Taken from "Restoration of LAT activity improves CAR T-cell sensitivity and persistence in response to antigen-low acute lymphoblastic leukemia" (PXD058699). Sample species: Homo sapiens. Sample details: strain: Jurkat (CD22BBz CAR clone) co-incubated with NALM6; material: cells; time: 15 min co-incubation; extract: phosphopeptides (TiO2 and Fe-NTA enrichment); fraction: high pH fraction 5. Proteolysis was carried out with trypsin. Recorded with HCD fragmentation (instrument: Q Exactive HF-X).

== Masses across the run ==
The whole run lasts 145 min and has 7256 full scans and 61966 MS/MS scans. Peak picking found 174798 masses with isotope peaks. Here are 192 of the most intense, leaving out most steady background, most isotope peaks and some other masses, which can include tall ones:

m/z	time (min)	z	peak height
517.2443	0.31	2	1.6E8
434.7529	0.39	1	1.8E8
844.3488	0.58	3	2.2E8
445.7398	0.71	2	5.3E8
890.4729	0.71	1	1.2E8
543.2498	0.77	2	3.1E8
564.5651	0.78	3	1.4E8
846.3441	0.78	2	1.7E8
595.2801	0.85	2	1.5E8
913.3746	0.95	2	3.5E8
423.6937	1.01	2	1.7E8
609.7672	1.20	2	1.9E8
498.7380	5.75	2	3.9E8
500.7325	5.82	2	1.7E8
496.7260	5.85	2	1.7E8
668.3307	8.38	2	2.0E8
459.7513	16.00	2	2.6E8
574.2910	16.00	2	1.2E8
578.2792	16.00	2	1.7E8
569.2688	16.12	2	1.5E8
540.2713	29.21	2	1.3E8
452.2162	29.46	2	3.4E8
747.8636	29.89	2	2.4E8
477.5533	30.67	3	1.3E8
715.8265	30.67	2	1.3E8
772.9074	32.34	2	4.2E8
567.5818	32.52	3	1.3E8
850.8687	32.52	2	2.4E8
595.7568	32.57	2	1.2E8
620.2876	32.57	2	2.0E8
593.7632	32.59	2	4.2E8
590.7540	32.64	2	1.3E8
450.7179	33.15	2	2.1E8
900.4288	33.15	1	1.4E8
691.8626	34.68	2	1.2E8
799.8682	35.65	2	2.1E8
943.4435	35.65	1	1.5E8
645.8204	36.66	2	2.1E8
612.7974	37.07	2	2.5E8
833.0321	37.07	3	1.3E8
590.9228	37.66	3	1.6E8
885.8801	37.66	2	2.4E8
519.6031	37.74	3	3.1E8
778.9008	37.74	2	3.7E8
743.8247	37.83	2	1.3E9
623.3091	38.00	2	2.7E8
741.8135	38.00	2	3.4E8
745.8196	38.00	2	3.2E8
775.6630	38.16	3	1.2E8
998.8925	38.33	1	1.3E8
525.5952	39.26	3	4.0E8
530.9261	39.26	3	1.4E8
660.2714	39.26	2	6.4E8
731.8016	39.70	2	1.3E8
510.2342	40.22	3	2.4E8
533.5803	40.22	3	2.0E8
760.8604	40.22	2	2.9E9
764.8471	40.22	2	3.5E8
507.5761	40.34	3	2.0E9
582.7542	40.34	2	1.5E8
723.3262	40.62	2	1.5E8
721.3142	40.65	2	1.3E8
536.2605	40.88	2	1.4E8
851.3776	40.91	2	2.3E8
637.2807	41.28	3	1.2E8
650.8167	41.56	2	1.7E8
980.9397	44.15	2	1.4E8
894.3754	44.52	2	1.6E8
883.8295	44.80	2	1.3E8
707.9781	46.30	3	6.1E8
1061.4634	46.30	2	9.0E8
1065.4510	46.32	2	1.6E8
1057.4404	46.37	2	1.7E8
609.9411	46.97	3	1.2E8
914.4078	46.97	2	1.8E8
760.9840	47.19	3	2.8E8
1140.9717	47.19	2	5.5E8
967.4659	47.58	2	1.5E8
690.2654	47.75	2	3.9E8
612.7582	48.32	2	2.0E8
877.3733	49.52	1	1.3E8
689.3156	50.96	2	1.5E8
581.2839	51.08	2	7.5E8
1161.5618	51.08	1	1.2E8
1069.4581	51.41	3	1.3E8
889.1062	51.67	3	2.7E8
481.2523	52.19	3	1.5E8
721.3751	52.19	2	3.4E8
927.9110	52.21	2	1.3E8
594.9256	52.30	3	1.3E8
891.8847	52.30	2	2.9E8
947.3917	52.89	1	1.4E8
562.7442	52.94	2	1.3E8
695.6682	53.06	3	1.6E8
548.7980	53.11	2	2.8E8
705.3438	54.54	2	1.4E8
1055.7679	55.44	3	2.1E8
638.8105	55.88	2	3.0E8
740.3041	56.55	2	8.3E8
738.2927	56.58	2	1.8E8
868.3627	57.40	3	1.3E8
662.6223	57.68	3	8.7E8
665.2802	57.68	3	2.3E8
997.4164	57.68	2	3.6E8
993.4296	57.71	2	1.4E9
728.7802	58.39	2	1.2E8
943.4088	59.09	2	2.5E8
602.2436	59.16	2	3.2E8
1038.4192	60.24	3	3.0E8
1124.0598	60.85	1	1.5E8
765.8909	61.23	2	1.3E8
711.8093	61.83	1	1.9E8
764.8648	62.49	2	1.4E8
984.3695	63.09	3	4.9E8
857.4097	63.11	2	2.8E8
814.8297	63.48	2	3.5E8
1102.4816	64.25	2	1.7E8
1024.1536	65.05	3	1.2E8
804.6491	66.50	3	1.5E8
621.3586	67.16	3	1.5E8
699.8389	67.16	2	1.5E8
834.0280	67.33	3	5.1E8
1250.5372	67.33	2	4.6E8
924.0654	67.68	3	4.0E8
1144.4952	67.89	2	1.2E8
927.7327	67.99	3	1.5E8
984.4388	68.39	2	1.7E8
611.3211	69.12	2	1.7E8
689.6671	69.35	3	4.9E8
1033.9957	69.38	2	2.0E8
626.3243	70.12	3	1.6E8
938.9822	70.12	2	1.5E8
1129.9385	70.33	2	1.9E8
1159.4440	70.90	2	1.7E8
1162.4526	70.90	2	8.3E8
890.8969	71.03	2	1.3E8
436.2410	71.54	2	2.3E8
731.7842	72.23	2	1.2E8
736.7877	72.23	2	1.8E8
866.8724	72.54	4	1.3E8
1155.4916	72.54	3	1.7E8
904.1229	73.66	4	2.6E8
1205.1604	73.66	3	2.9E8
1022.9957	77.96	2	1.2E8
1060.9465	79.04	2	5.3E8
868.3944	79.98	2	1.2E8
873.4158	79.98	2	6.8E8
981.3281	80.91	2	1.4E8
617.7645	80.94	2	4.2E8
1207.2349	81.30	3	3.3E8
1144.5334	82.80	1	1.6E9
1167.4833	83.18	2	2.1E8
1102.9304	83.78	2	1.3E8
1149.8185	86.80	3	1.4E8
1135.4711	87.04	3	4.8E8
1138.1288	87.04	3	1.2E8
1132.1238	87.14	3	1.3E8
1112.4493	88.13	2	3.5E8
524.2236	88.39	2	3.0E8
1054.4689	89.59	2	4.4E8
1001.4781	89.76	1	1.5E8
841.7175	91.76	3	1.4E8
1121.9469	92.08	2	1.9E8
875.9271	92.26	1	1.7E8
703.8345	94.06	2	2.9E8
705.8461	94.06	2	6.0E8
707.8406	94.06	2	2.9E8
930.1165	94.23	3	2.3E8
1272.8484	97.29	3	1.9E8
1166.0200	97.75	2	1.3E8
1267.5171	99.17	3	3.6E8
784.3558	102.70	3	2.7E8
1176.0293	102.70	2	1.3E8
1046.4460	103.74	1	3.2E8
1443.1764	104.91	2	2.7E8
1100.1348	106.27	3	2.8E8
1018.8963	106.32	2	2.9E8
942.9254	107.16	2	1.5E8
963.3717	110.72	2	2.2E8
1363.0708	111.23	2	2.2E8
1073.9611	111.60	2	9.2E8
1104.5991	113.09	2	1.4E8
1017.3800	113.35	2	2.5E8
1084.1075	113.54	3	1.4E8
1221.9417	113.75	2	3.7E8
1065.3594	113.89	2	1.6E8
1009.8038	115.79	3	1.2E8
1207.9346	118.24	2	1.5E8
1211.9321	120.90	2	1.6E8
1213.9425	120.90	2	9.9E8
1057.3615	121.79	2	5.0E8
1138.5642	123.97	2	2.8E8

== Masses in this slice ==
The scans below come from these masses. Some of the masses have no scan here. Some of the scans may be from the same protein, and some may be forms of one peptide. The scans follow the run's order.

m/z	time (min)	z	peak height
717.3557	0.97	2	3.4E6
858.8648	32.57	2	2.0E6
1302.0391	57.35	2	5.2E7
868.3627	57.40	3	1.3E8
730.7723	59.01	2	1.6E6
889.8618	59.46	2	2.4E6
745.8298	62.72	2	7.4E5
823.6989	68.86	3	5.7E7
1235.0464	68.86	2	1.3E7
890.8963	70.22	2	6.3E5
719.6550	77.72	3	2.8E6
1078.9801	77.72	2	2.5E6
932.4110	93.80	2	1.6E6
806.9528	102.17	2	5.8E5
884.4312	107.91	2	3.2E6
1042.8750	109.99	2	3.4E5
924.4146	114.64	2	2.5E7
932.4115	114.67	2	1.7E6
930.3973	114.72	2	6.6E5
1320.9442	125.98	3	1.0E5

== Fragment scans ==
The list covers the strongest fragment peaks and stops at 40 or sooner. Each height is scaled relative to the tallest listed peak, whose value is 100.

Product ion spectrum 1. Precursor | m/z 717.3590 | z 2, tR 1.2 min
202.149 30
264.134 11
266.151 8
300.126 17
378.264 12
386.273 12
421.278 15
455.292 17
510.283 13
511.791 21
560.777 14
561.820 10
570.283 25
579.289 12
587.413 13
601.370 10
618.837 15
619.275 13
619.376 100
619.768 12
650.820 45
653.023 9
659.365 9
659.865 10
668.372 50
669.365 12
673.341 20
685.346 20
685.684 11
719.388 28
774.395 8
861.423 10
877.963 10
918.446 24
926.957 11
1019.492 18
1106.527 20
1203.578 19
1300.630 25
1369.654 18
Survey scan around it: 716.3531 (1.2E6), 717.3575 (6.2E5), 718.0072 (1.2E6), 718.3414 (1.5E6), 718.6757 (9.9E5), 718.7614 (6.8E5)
Rank 1: VNSTT(ph)K(+4)PEDGGLK(+4)
Posterior probability: 0.35
Also possible: VNST(ph)TK(+4)PEDGGLK(+4) (0.25); VNS(ph)TTK(+4)PEDGGLK(+4) (0.25); none of these (0.15)
Same sequence; the site is what is uncertain.
Ions assigned (first sequence): 378.26 y4+, 561.82 y11-H3PO4++, 618.84 y12-H3PO4++, 668.37 prec-H3PO4++, 719.39 y7+, 1203.58 y11-NH3+

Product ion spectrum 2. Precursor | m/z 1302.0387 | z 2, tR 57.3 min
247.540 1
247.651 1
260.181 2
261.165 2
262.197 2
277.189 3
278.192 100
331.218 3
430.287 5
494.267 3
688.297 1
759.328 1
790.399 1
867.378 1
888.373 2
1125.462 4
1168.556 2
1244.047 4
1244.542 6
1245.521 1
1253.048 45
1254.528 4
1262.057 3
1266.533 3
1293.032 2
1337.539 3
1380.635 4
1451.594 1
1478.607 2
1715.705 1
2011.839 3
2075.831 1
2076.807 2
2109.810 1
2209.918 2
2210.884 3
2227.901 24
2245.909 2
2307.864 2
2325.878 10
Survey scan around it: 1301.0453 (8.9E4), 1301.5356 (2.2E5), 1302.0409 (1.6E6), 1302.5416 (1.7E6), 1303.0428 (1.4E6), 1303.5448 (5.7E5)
Rank 1: R(+6)VS(ph)VC(cam)AETYNPDEEEEDTDPR(+6)
Posterior probability: 0.99
Also possible: -
Ions assigned: 260.18 y2-H2O+, 261.17 y2-NH3+, 262.20 b2+, 278.19 y2+, 331.22 b3-H3PO4+, 430.29 b4-H3PO4+, 494.27 y4+, 688.30 b5+, 759.33 b6+, 790.40 b7-H3PO4+, 867.38 y7+, 888.37 b7+, 1125.46 y9+, 1168.56 b10-H3PO4+, 1253.05 prec-H3PO4++, 1266.53 b10+, 1293.03 prec-H2O++, 1337.54 y11+, 1380.64 b12-H3PO4+, 1451.59 y12+, 1478.61 b12+, 1715.71 y14+, 2011.84 b17-H3PO4+, 2075.83 y17+, 2109.81 b17+, 2210.88 b18+, 2227.90 b19-H3PO4+, 2307.86 b19-H2O+, 2325.88 b19+

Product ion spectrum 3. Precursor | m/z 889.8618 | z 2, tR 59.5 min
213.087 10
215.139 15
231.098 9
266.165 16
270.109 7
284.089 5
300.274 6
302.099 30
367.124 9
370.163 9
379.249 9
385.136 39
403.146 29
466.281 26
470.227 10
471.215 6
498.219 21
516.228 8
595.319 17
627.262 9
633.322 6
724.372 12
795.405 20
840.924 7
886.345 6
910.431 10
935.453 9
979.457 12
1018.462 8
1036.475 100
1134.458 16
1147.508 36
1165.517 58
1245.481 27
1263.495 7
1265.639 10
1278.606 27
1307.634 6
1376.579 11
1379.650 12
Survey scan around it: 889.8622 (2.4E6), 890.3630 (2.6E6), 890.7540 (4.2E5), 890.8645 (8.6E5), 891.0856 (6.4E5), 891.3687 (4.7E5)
Rank 1: DGETLEGS(ph)DAEESLDK(+4)
Posterior probability: 0.99
Also possible: -
Ions assigned: 213.09 internal ET-H2O, 215.14 internal TL, 231.10 internal ET, 266.17 y2+, 284.09 b3-H2O+, 302.10 b3+, 379.25 y3+, 385.14 b4-H2O+, 403.15 b4+, 466.28 y4+, 498.22 b5-H2O+, 516.23 b5+, 595.32 y5+, 627.26 b6-H2O+, 724.37 y6+, 795.41 y7+, 886.35 b9-H3PO4+, 910.43 y8+, 979.46 y9-H3PO4+, 1036.48 y10-H3PO4+, 1134.46 y10+, 1165.52 y11-H3PO4+, 1245.48 y11-H2O+, 1263.50 y11+, 1278.61 y12-H3PO4+, 1376.58 y12+, 1379.65 y13-H3PO4+

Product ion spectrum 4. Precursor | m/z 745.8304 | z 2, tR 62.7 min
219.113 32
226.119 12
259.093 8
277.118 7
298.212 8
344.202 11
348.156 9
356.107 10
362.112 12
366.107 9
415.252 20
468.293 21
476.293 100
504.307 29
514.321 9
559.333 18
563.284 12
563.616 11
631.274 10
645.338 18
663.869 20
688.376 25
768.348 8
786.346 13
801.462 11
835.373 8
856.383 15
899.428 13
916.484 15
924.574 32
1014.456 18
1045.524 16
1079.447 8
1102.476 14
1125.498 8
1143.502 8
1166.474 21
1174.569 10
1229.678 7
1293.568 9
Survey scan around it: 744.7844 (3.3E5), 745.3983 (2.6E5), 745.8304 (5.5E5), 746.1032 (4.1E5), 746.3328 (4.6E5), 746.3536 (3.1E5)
Rank 1: AFEEDIET(ph)PPTR(+6)
Posterior probability: 0.98
Also possible: -
Ions assigned: 219.11 b2+, 259.09 internal EE, 277.12 internal FE, 348.16 b3+, 476.29 y4+, 559.33 y5-H3PO4+, 688.38 y6-H3PO4+, 768.35 y6-H2O+, 786.35 y6+, 801.46 y7-H3PO4+, 899.43 y7+, 916.48 y8-H3PO4+, 1014.46 y8+, 1045.52 y9-H3PO4+, 1125.50 y9-H2O+, 1143.50 y9+, 1174.57 y10-H3PO4+

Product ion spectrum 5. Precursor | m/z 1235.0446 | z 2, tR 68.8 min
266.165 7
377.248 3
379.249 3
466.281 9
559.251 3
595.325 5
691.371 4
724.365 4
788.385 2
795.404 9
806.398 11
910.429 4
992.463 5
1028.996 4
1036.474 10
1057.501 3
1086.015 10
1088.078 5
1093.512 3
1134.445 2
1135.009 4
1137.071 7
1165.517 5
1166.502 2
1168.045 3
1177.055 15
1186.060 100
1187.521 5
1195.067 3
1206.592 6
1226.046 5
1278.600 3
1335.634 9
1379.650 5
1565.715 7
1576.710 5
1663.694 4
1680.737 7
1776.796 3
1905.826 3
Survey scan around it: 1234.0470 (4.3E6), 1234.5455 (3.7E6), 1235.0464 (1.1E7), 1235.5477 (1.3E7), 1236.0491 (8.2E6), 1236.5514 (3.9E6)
Against scan 3, the neutral mass is about 690.37 Da heavier. The peaks in common include that scan's y2+, y3+, y4+, y5+, y6+, y7+, y8+ and y10+. Moved by the same mass: scan 3's b3+ to 992.46 (b10+ here), b4+ to 1093.51 (b11+ here), b5+ to 1206.59 (b12+ here).
Rank 1: AEGGPFK(+4)DGETLEGS(ph)DAEESLDK(+4)
Posterior probability: 0.99
Also possible: -
Ions assigned: 266.17 y2+, 377.25 internal PFK(+4), 379.25 y3+, 466.28 y4+, 559.25 b6+, 595.33 y5+, 691.37 b7+, 724.37 y6+, 788.39 b8-H2O+, 795.40 y7+, 806.40 b8+, 910.43 y8+, 992.46 b10+, 1029.00 y19-H3PO4++, 1036.47 y10-H3PO4+, 1057.50 y20-H3PO4++, 1086.02 y21-H3PO4++, 1093.51 b11+, 1134.45 y10+, 1135.01 y21++, 1165.52 y11-H3PO4+, 1186.06 prec-H3PO4++, 1206.59 b12+, 1226.05 prec-H2O++, 1278.60 y12-H3PO4+, 1335.63 b13+, 1379.65 y13-H3PO4+, 1565.72 y15-H3PO4+, 1576.71 b16-H3PO4+, 1663.69 y15+, 1680.74 y16-H3PO4+, 1776.80 b18-H3PO4+, 1905.83 b19-H3PO4+

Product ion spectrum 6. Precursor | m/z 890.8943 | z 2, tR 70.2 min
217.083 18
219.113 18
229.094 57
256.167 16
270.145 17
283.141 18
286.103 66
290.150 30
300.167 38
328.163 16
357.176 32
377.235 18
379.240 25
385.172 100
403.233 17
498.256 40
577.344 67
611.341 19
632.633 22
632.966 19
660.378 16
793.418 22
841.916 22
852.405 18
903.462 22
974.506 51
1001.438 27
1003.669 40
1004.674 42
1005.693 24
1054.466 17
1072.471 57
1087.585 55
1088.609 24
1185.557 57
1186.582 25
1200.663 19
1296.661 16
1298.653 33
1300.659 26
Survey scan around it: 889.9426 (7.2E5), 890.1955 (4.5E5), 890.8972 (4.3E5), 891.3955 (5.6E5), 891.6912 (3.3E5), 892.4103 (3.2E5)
Rank 1: TDS(ph)VIIADQT(ph)PTPTR(+6)
Posterior probability: 0.90
Also possible: T(ph)DSVIIADQT(ph)PTPTR(+6) (0.05)
Same sequence; the site is what is uncertain.
Ions assigned (first sequence): 217.08 b2+, 286.10 b3-H3PO4+, 379.24 y3+, 385.17 b4-H3PO4+, 498.26 b5-H3PO4+, 577.34 y5+, 611.34 b6-H3PO4+, 660.38 y6-H3PO4+, 841.92 prec-H3PO4++, 903.46 y8-H3PO4+, 974.51 y9-H3PO4+, 1001.44 y8+, 1054.47 y9-H2O+, 1072.47 y9+, 1087.59 y10-H3PO4+, 1185.56 y10+, 1200.66 y11-H3PO4+, 1298.65 y11+

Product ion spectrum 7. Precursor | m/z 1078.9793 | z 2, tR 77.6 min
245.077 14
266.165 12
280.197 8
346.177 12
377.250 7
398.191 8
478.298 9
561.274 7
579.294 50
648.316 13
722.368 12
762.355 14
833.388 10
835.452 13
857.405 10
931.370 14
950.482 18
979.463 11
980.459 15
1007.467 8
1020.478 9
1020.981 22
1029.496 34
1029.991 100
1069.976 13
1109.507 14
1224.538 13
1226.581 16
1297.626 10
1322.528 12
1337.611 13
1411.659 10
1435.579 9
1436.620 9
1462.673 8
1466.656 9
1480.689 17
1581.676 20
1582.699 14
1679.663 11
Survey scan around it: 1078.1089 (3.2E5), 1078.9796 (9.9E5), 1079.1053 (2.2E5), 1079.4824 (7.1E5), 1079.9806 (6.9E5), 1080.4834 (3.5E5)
Rank 1: TPFK(+4)DEIDEFANS(ph)PSEDK(+4)
Posterior probability: 0.99
Also possible: -
Ions assigned: 245.08 internal DE, 266.17 y2+, 280.20 internal FK(+4), 346.18 b3+, 377.25 internal PFK(+4), 478.30 b4+, 579.29 y5+, 648.32 y6-H3PO4+, 722.37 b6+, 762.36 y7-H3PO4+, 833.39 y8-H3PO4+, 835.45 b7+, 857.41 y15-H3PO4++, 931.37 y8+, 950.48 b8+, 979.46 y17-H3PO4++, 980.46 y9-H3PO4+, 1029.99 prec-H3PO4++, 1069.98 prec-H2O++, 1109.51 y10-H3PO4+, 1224.54 y11-H3PO4+, 1226.58 b10+, 1297.63 b11+, 1337.61 y12-H3PO4+, 1411.66 b12+, 1435.58 y12+, 1466.66 y13-H3PO4+, 1480.69 b13-H3PO4+, 1581.68 y14-H3PO4+, 1679.66 y14+

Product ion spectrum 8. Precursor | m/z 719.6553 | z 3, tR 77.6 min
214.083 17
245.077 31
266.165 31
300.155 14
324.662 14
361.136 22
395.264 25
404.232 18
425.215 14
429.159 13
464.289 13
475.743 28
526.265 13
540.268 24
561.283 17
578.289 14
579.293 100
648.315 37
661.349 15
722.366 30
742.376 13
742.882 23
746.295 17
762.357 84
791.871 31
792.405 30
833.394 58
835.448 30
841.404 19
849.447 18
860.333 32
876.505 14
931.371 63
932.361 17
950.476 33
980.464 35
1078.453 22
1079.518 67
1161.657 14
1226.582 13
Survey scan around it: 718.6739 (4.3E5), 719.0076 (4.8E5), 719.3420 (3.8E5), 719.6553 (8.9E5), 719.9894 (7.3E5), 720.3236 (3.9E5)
Same neutral mass as scan 7, at another charge and at about the same time. The peaks in common include scan 7's b6+, b7+, b8+, b10+, y2+, y5+ and y8+.
Rank 1: TPFK(+4)DEIDEFANS(ph)PSEDK(+4)
Posterior probability: 0.98
Also possible: -
Ions assigned: 245.08 internal DE, 266.17 y2+, 324.66 y6-H3PO4++, 429.16 internal PSED, 475.74 b8++, 540.27 b9++, 561.28 y5-H2O+, 579.29 y5+, 648.32 y6-H3PO4+, 722.37 b6+, 746.30 y6+, 762.36 y7-H3PO4+, 833.39 y8-H3PO4+, 835.45 b7+, 860.33 y7+, 931.37 y8+, 950.48 b8+, 980.46 y9-H3PO4+, 1079.52 b9+, 1226.58 b10+

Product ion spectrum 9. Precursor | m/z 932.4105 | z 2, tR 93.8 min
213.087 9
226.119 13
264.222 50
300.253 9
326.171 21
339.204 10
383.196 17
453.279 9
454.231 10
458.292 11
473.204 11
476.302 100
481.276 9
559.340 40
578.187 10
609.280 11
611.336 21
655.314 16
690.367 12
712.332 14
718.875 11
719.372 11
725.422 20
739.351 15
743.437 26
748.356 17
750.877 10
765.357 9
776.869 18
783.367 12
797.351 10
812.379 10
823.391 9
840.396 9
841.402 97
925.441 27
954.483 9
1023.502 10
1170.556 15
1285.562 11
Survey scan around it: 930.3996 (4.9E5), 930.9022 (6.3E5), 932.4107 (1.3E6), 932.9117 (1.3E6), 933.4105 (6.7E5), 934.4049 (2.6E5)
Rank 1: AAAGPLDM(ox)S(ph)LPST(ph)PDIK(+4)
Posterior probability: 0.95
Also possible: -
Ions assigned: 213.09 internal PD, 226.12 internal AGP, 264.22 y2+, 326.17 internal PLD, 339.20 internal AGPL, 383.20 internal GPLD, 453.28 a6+, 458.29 y4-H2O+, 473.20 internal PLDM(ox), 476.30 y4+, 481.28 b6+, 559.34 y5-H3PO4+, 578.19 internal PST(ph)PD, 748.36 y13-H3PO4++, 776.87 y14-H3PO4++, 797.35 y13++, 812.38 y15-H3PO4++, 823.39 y7-H2O+, 841.40 y7+, 925.44 b10-H3PO4+, 954.48 y8+, 1023.50 y9-H3PO4+, 1285.56 y11-H3PO4+

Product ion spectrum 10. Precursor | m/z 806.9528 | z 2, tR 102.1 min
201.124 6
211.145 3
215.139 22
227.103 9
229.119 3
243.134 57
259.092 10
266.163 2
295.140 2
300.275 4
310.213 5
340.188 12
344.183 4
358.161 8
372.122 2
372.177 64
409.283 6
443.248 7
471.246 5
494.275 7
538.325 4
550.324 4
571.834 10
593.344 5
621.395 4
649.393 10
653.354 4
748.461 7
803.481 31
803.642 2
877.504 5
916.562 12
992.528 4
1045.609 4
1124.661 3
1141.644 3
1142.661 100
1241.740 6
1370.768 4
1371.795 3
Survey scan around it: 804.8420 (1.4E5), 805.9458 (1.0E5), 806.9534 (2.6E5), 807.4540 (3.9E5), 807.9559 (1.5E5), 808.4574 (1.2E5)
Rank 1: IEEVPELPLVVEDK(+4)
Posterior probability: 0.99
Also possible: -
Ions assigned: 201.12 internal EV-CO, 211.15 internal LP, 215.14 a2+, 227.10 internal PE, 229.12 internal EV, 243.13 b2+, 259.09 internal EE, 266.16 y2+, 310.21 internal PLV, 340.19 internal PEL, 344.18 a3+, 358.16 internal EEV, 372.18 b3+, 409.28 internal PLVV, 443.25 a4+, 471.25 b4+, 494.28 y4+, 538.33 internal PLVVE, 550.32 internal PELPL, 571.83 y10++, 593.34 y5+, 649.39 internal PELPLV, 653.35 internal PLVVED, 803.48 y7+, 916.56 y8+, 1045.61 y9+, 1142.66 y10+, 1241.74 y11+, 1370.77 y12+

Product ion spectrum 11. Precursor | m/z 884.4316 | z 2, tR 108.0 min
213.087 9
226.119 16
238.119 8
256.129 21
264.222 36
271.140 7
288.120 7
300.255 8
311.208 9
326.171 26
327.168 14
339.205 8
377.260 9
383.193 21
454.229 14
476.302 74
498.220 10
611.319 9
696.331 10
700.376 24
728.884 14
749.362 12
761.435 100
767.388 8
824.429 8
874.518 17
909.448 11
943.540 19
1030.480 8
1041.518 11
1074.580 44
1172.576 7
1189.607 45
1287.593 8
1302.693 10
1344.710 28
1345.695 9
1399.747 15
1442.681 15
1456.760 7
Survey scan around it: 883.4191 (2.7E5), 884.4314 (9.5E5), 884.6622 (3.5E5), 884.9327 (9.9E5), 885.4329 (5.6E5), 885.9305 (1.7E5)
Relative to scan 9, the neutral mass is about 95.96 Da lighter. The peaks in common include scan 9's y2+ and y4+. Shifted by that mass, divided by the ion's charge: that scan's y13++ to 749.36.
Rank 1: AAAGPLDMS(ph)LPSTPDIK(+4)
Posterior probability: 0.99
Also possible: -
Ions assigned: 213.09 internal PD, 226.12 internal AGP, 264.22 y2+, 271.14 b4+, 326.17 internal PLD, 339.21 internal AGPL, 383.19 internal GPLD, 476.30 y4+, 498.22 internal PSTPD, 700.38 y13-H3PO4++, 728.88 y14-H3PO4++, 749.36 y13++, 761.44 y7+, 874.52 y8+, 909.45 b10-H3PO4+, 943.54 y9-H3PO4+, 1041.52 y9+, 1074.58 y10-H3PO4+, 1189.61 y11-H3PO4+, 1287.59 y11+, 1302.69 y12-H3PO4+, 1399.75 y13-H3PO4+, 1456.76 y14-H3PO4+

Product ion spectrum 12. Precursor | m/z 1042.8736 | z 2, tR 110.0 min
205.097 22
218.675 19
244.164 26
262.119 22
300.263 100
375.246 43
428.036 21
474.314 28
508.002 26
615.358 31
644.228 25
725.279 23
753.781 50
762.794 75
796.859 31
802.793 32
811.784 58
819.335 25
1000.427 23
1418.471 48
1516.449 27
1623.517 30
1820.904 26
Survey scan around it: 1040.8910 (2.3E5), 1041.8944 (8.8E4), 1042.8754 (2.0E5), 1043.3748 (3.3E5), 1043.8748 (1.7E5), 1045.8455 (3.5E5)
Rank 1: none found

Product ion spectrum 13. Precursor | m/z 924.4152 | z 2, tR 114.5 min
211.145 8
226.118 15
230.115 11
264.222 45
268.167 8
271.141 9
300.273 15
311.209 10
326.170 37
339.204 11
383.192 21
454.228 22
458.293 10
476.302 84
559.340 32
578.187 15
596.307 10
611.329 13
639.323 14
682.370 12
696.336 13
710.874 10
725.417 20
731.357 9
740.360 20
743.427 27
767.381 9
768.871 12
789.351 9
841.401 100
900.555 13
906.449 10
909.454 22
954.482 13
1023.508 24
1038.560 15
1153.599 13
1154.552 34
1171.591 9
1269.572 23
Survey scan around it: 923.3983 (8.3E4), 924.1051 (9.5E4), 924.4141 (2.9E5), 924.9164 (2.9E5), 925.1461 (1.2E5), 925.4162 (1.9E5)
Compared with scan 11, this peptide measures about 79.97 Da heavier. The peaks in common include scan 11's b4+, y2+ and y4+. Shifted by that mass, divided by the ion's charge: that scan's y7+ to 841.40, y8+ to 954.48, y13++ to 789.35.
Rank 1: AAAGPLDMS(ph)LPST(ph)PDIK(+4)
Posterior probability: 0.95
Also possible: -
Ions assigned: 211.15 internal PL, 226.12 internal AGP, 264.22 y2+, 268.17 internal GPL, 271.14 b4+, 326.17 internal PLD, 339.20 internal AGPL, 383.19 internal GPLD, 458.29 y4-H2O+, 476.30 y4+, 559.34 y5-H3PO4+, 578.19 internal PST(ph)PD, 596.31 b7+, 740.36 y13-H3PO4++, 743.43 y7-H3PO4+, 768.87 y14-H3PO4++, 789.35 y13++, 841.40 y7+, 909.45 b10-H3PO4+, 954.48 y8+, 1023.51 y9-H3PO4+, 1154.55 y10-H3PO4+, 1269.57 y11-H3PO4+

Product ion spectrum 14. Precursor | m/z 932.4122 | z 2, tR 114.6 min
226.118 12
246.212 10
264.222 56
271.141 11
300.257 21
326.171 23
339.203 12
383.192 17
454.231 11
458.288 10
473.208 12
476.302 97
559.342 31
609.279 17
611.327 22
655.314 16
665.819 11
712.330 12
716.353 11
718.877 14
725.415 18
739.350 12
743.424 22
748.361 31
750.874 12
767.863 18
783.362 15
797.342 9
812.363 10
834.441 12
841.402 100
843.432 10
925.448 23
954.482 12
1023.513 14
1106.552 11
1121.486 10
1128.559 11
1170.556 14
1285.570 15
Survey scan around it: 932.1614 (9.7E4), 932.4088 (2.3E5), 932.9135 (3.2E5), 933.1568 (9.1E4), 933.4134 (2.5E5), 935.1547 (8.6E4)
Same precursor as scan 9, but 21 min later. The peaks in common include that scan's y2+, y4+, y7+, y8+ and y13++.
Rank 1: AAAGPLDM(ox)S(ph)LPST(ph)PDIK(+4)
Posterior probability: 0.95
Also possible: -
Ions assigned: 226.12 internal AGP, 246.21 y2-H2O+, 264.22 y2+, 271.14 b4+, 326.17 internal PLD, 339.20 internal AGPL, 383.19 internal GPLD, 458.29 y4-H2O+, 473.21 internal PLDM(ox), 476.30 y4+, 559.34 y5-H3PO4+, 743.42 y7-H3PO4+, 748.36 y13-H3PO4++, 797.34 y13++, 812.36 b9-H3PO4+, 841.40 y7+, 925.45 b10-H3PO4+, 954.48 y8+, 1023.51 y9-H3PO4+, 1121.49 y9+, 1285.57 y11-H3PO4+

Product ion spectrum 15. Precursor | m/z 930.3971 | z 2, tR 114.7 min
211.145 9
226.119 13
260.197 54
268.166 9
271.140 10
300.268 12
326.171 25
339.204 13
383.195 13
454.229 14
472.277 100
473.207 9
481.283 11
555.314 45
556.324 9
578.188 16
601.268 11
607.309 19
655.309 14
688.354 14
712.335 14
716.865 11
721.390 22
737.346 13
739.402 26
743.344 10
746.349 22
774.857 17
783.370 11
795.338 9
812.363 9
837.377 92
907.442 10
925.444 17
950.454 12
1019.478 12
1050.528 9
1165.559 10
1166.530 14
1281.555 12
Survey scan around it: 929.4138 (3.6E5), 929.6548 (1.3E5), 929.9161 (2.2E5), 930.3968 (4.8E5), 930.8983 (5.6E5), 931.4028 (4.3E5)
Compared with scan 9, this peptide measures about 4.03 Da lighter. The peaks in common include scan 9's b6+. Moved by the same mass, divided by the ion's charge: that scan's y2+ to 260.20, y4+ to 472.28, y7+ to 837.38, y8+ to 950.45, y13++ to 795.34.
Rank 1: AAAGPLDM(ox)S(ph)LPST(ph)PDIK
Posterior probability: 0.90
Also possible: AAAGPLDM(ox)S(ph)LPS(ph)TPDIK (0.10)
Same sequence; the site is what is uncertain.
Ions assigned (first sequence): 211.15 internal PL, 226.12 internal AGP, 260.20 y2+, 268.17 internal GPL, 271.14 b4+, 326.17 internal PLD, 339.20 internal AGPL, 383.20 internal GPLD, 472.28 y4+, 473.21 internal PLDM(ox), 481.28 b6+, 555.31 y5-H3PO4+, 578.19 internal PST(ph)PD, 739.40 y7-H3PO4+, 743.34 b8+, 746.35 y13-H3PO4++, 774.86 y14-H3PO4++, 795.34 y13++, 812.36 b9-H3PO4+, 837.38 y7+, 925.44 b10-H3PO4+, 950.45 y8+, 1019.48 y9-H3PO4+, 1166.53 y10-H3PO4+, 1281.56 y11-H3PO4+

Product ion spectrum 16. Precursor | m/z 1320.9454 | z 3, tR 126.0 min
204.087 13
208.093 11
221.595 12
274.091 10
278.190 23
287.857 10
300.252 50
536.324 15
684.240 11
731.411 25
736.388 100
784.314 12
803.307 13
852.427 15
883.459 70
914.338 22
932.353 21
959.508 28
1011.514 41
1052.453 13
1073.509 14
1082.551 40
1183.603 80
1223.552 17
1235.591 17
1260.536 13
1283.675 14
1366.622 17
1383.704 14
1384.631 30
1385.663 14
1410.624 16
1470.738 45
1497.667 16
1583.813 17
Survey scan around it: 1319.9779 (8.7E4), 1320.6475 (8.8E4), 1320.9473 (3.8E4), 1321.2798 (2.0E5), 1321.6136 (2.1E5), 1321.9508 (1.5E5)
Rank 1: VTEDENDEPIEIPS(ph)EDDGTVLLSTVTAQFPGAC(cam)GLR(+6)
Posterior probability: 0.55
Also possible: VTEDENDEPIEIPSEDDGT(ph)VLLSTVTAQFPGAC(cam)GLR(+6) (0.30)
Same sequence; the site is what is uncertain.
Ions assigned (first sequence): 736.39 y7+, 803.31 b7+, 883.46 y8+, 914.34 b8-H2O+, 932.35 b8+, 1011.51 y9+, 1082.55 y10+, 1183.60 y11+, 1366.62 b12-H2O+, 1383.70 y13+, 1384.63 b12+, 1470.74 y14+, 1583.81 y15+

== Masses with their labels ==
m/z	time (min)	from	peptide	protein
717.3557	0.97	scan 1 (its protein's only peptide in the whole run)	VNSTT(ph)K(+4)PEDGGLK(+4) (site uncertain)	DCAF1 (rests on one peptide)
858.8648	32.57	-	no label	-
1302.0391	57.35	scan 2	R(+6)VS(ph)VC(cam)AETYNPDEEEEDTDPR(+6)	PRKAR2A
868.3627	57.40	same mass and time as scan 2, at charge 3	R(+6)VS(ph)VC(cam)AETYNPDEEEEDTDPR(+6)	PRKAR2A
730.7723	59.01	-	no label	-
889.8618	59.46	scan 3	DGETLEGS(ph)DAEESLDK(+4)	CHD7
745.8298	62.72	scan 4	AFEEDIET(ph)PPTR(+6)	CHD7
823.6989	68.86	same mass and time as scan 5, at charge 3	AEGGPFK(+4)DGETLEGS(ph)DAEESLDK(+4)	CHD7
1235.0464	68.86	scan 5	AEGGPFK(+4)DGETLEGS(ph)DAEESLDK(+4)	CHD7
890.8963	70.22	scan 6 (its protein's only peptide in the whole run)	TDS(ph)VIIADQT(ph)PTPTR(+6) (site uncertain)	ATF7 (rests on one peptide)
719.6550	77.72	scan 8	TPFK(+4)DEIDEFANS(ph)PSEDK(+4)	CHD7
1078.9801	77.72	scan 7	TPFK(+4)DEIDEFANS(ph)PSEDK(+4)	CHD7
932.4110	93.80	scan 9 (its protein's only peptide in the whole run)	AAAGPLDM(ox)S(ph)LPST(ph)PDIK(+4)	ATF7 (rests on one peptide)
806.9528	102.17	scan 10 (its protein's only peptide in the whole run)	IEEVPELPLVVEDK(+4)	RPL4 (rests on one peptide)
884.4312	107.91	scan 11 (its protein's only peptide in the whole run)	AAAGPLDMS(ph)LPSTPDIK(+4)	ATF7 (rests on one peptide)
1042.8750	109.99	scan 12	no label	-
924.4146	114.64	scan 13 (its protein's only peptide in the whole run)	AAAGPLDMS(ph)LPST(ph)PDIK(+4)	ATF7 (rests on one peptide)
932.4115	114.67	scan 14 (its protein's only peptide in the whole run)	AAAGPLDM(ox)S(ph)LPST(ph)PDIK(+4)	ATF7 (rests on one peptide)
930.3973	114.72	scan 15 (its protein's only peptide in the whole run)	AAAGPLDM(ox)S(ph)LPST(ph)PDIK (site uncertain)	ATF7 (rests on one peptide)
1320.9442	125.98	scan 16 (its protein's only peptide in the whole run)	VTEDENDEPIEIPS(ph)EDDGTVLLSTVTAQFPGAC(cam)GLR(+6) (site uncertain)	TARDBP (rests on one peptide)

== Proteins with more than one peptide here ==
- Scans 3, 4, 5, 7 and 8: 4 peptides of Chromodomain-helicase-DNA-binding protein 7 (CHD7, Q9P2D1). These scans cover residues 1862-1879, 2544-2555 and 2942-2964 of its 2997 residues.
- Scans 6, 9, 11, 13, 14 and 15: 2 peptides of Cyclic AMP-dependent transcription factor ATF-7 (ATF7, P17544). These scans cover residues 42-56 and 89-105 of its 483 residues.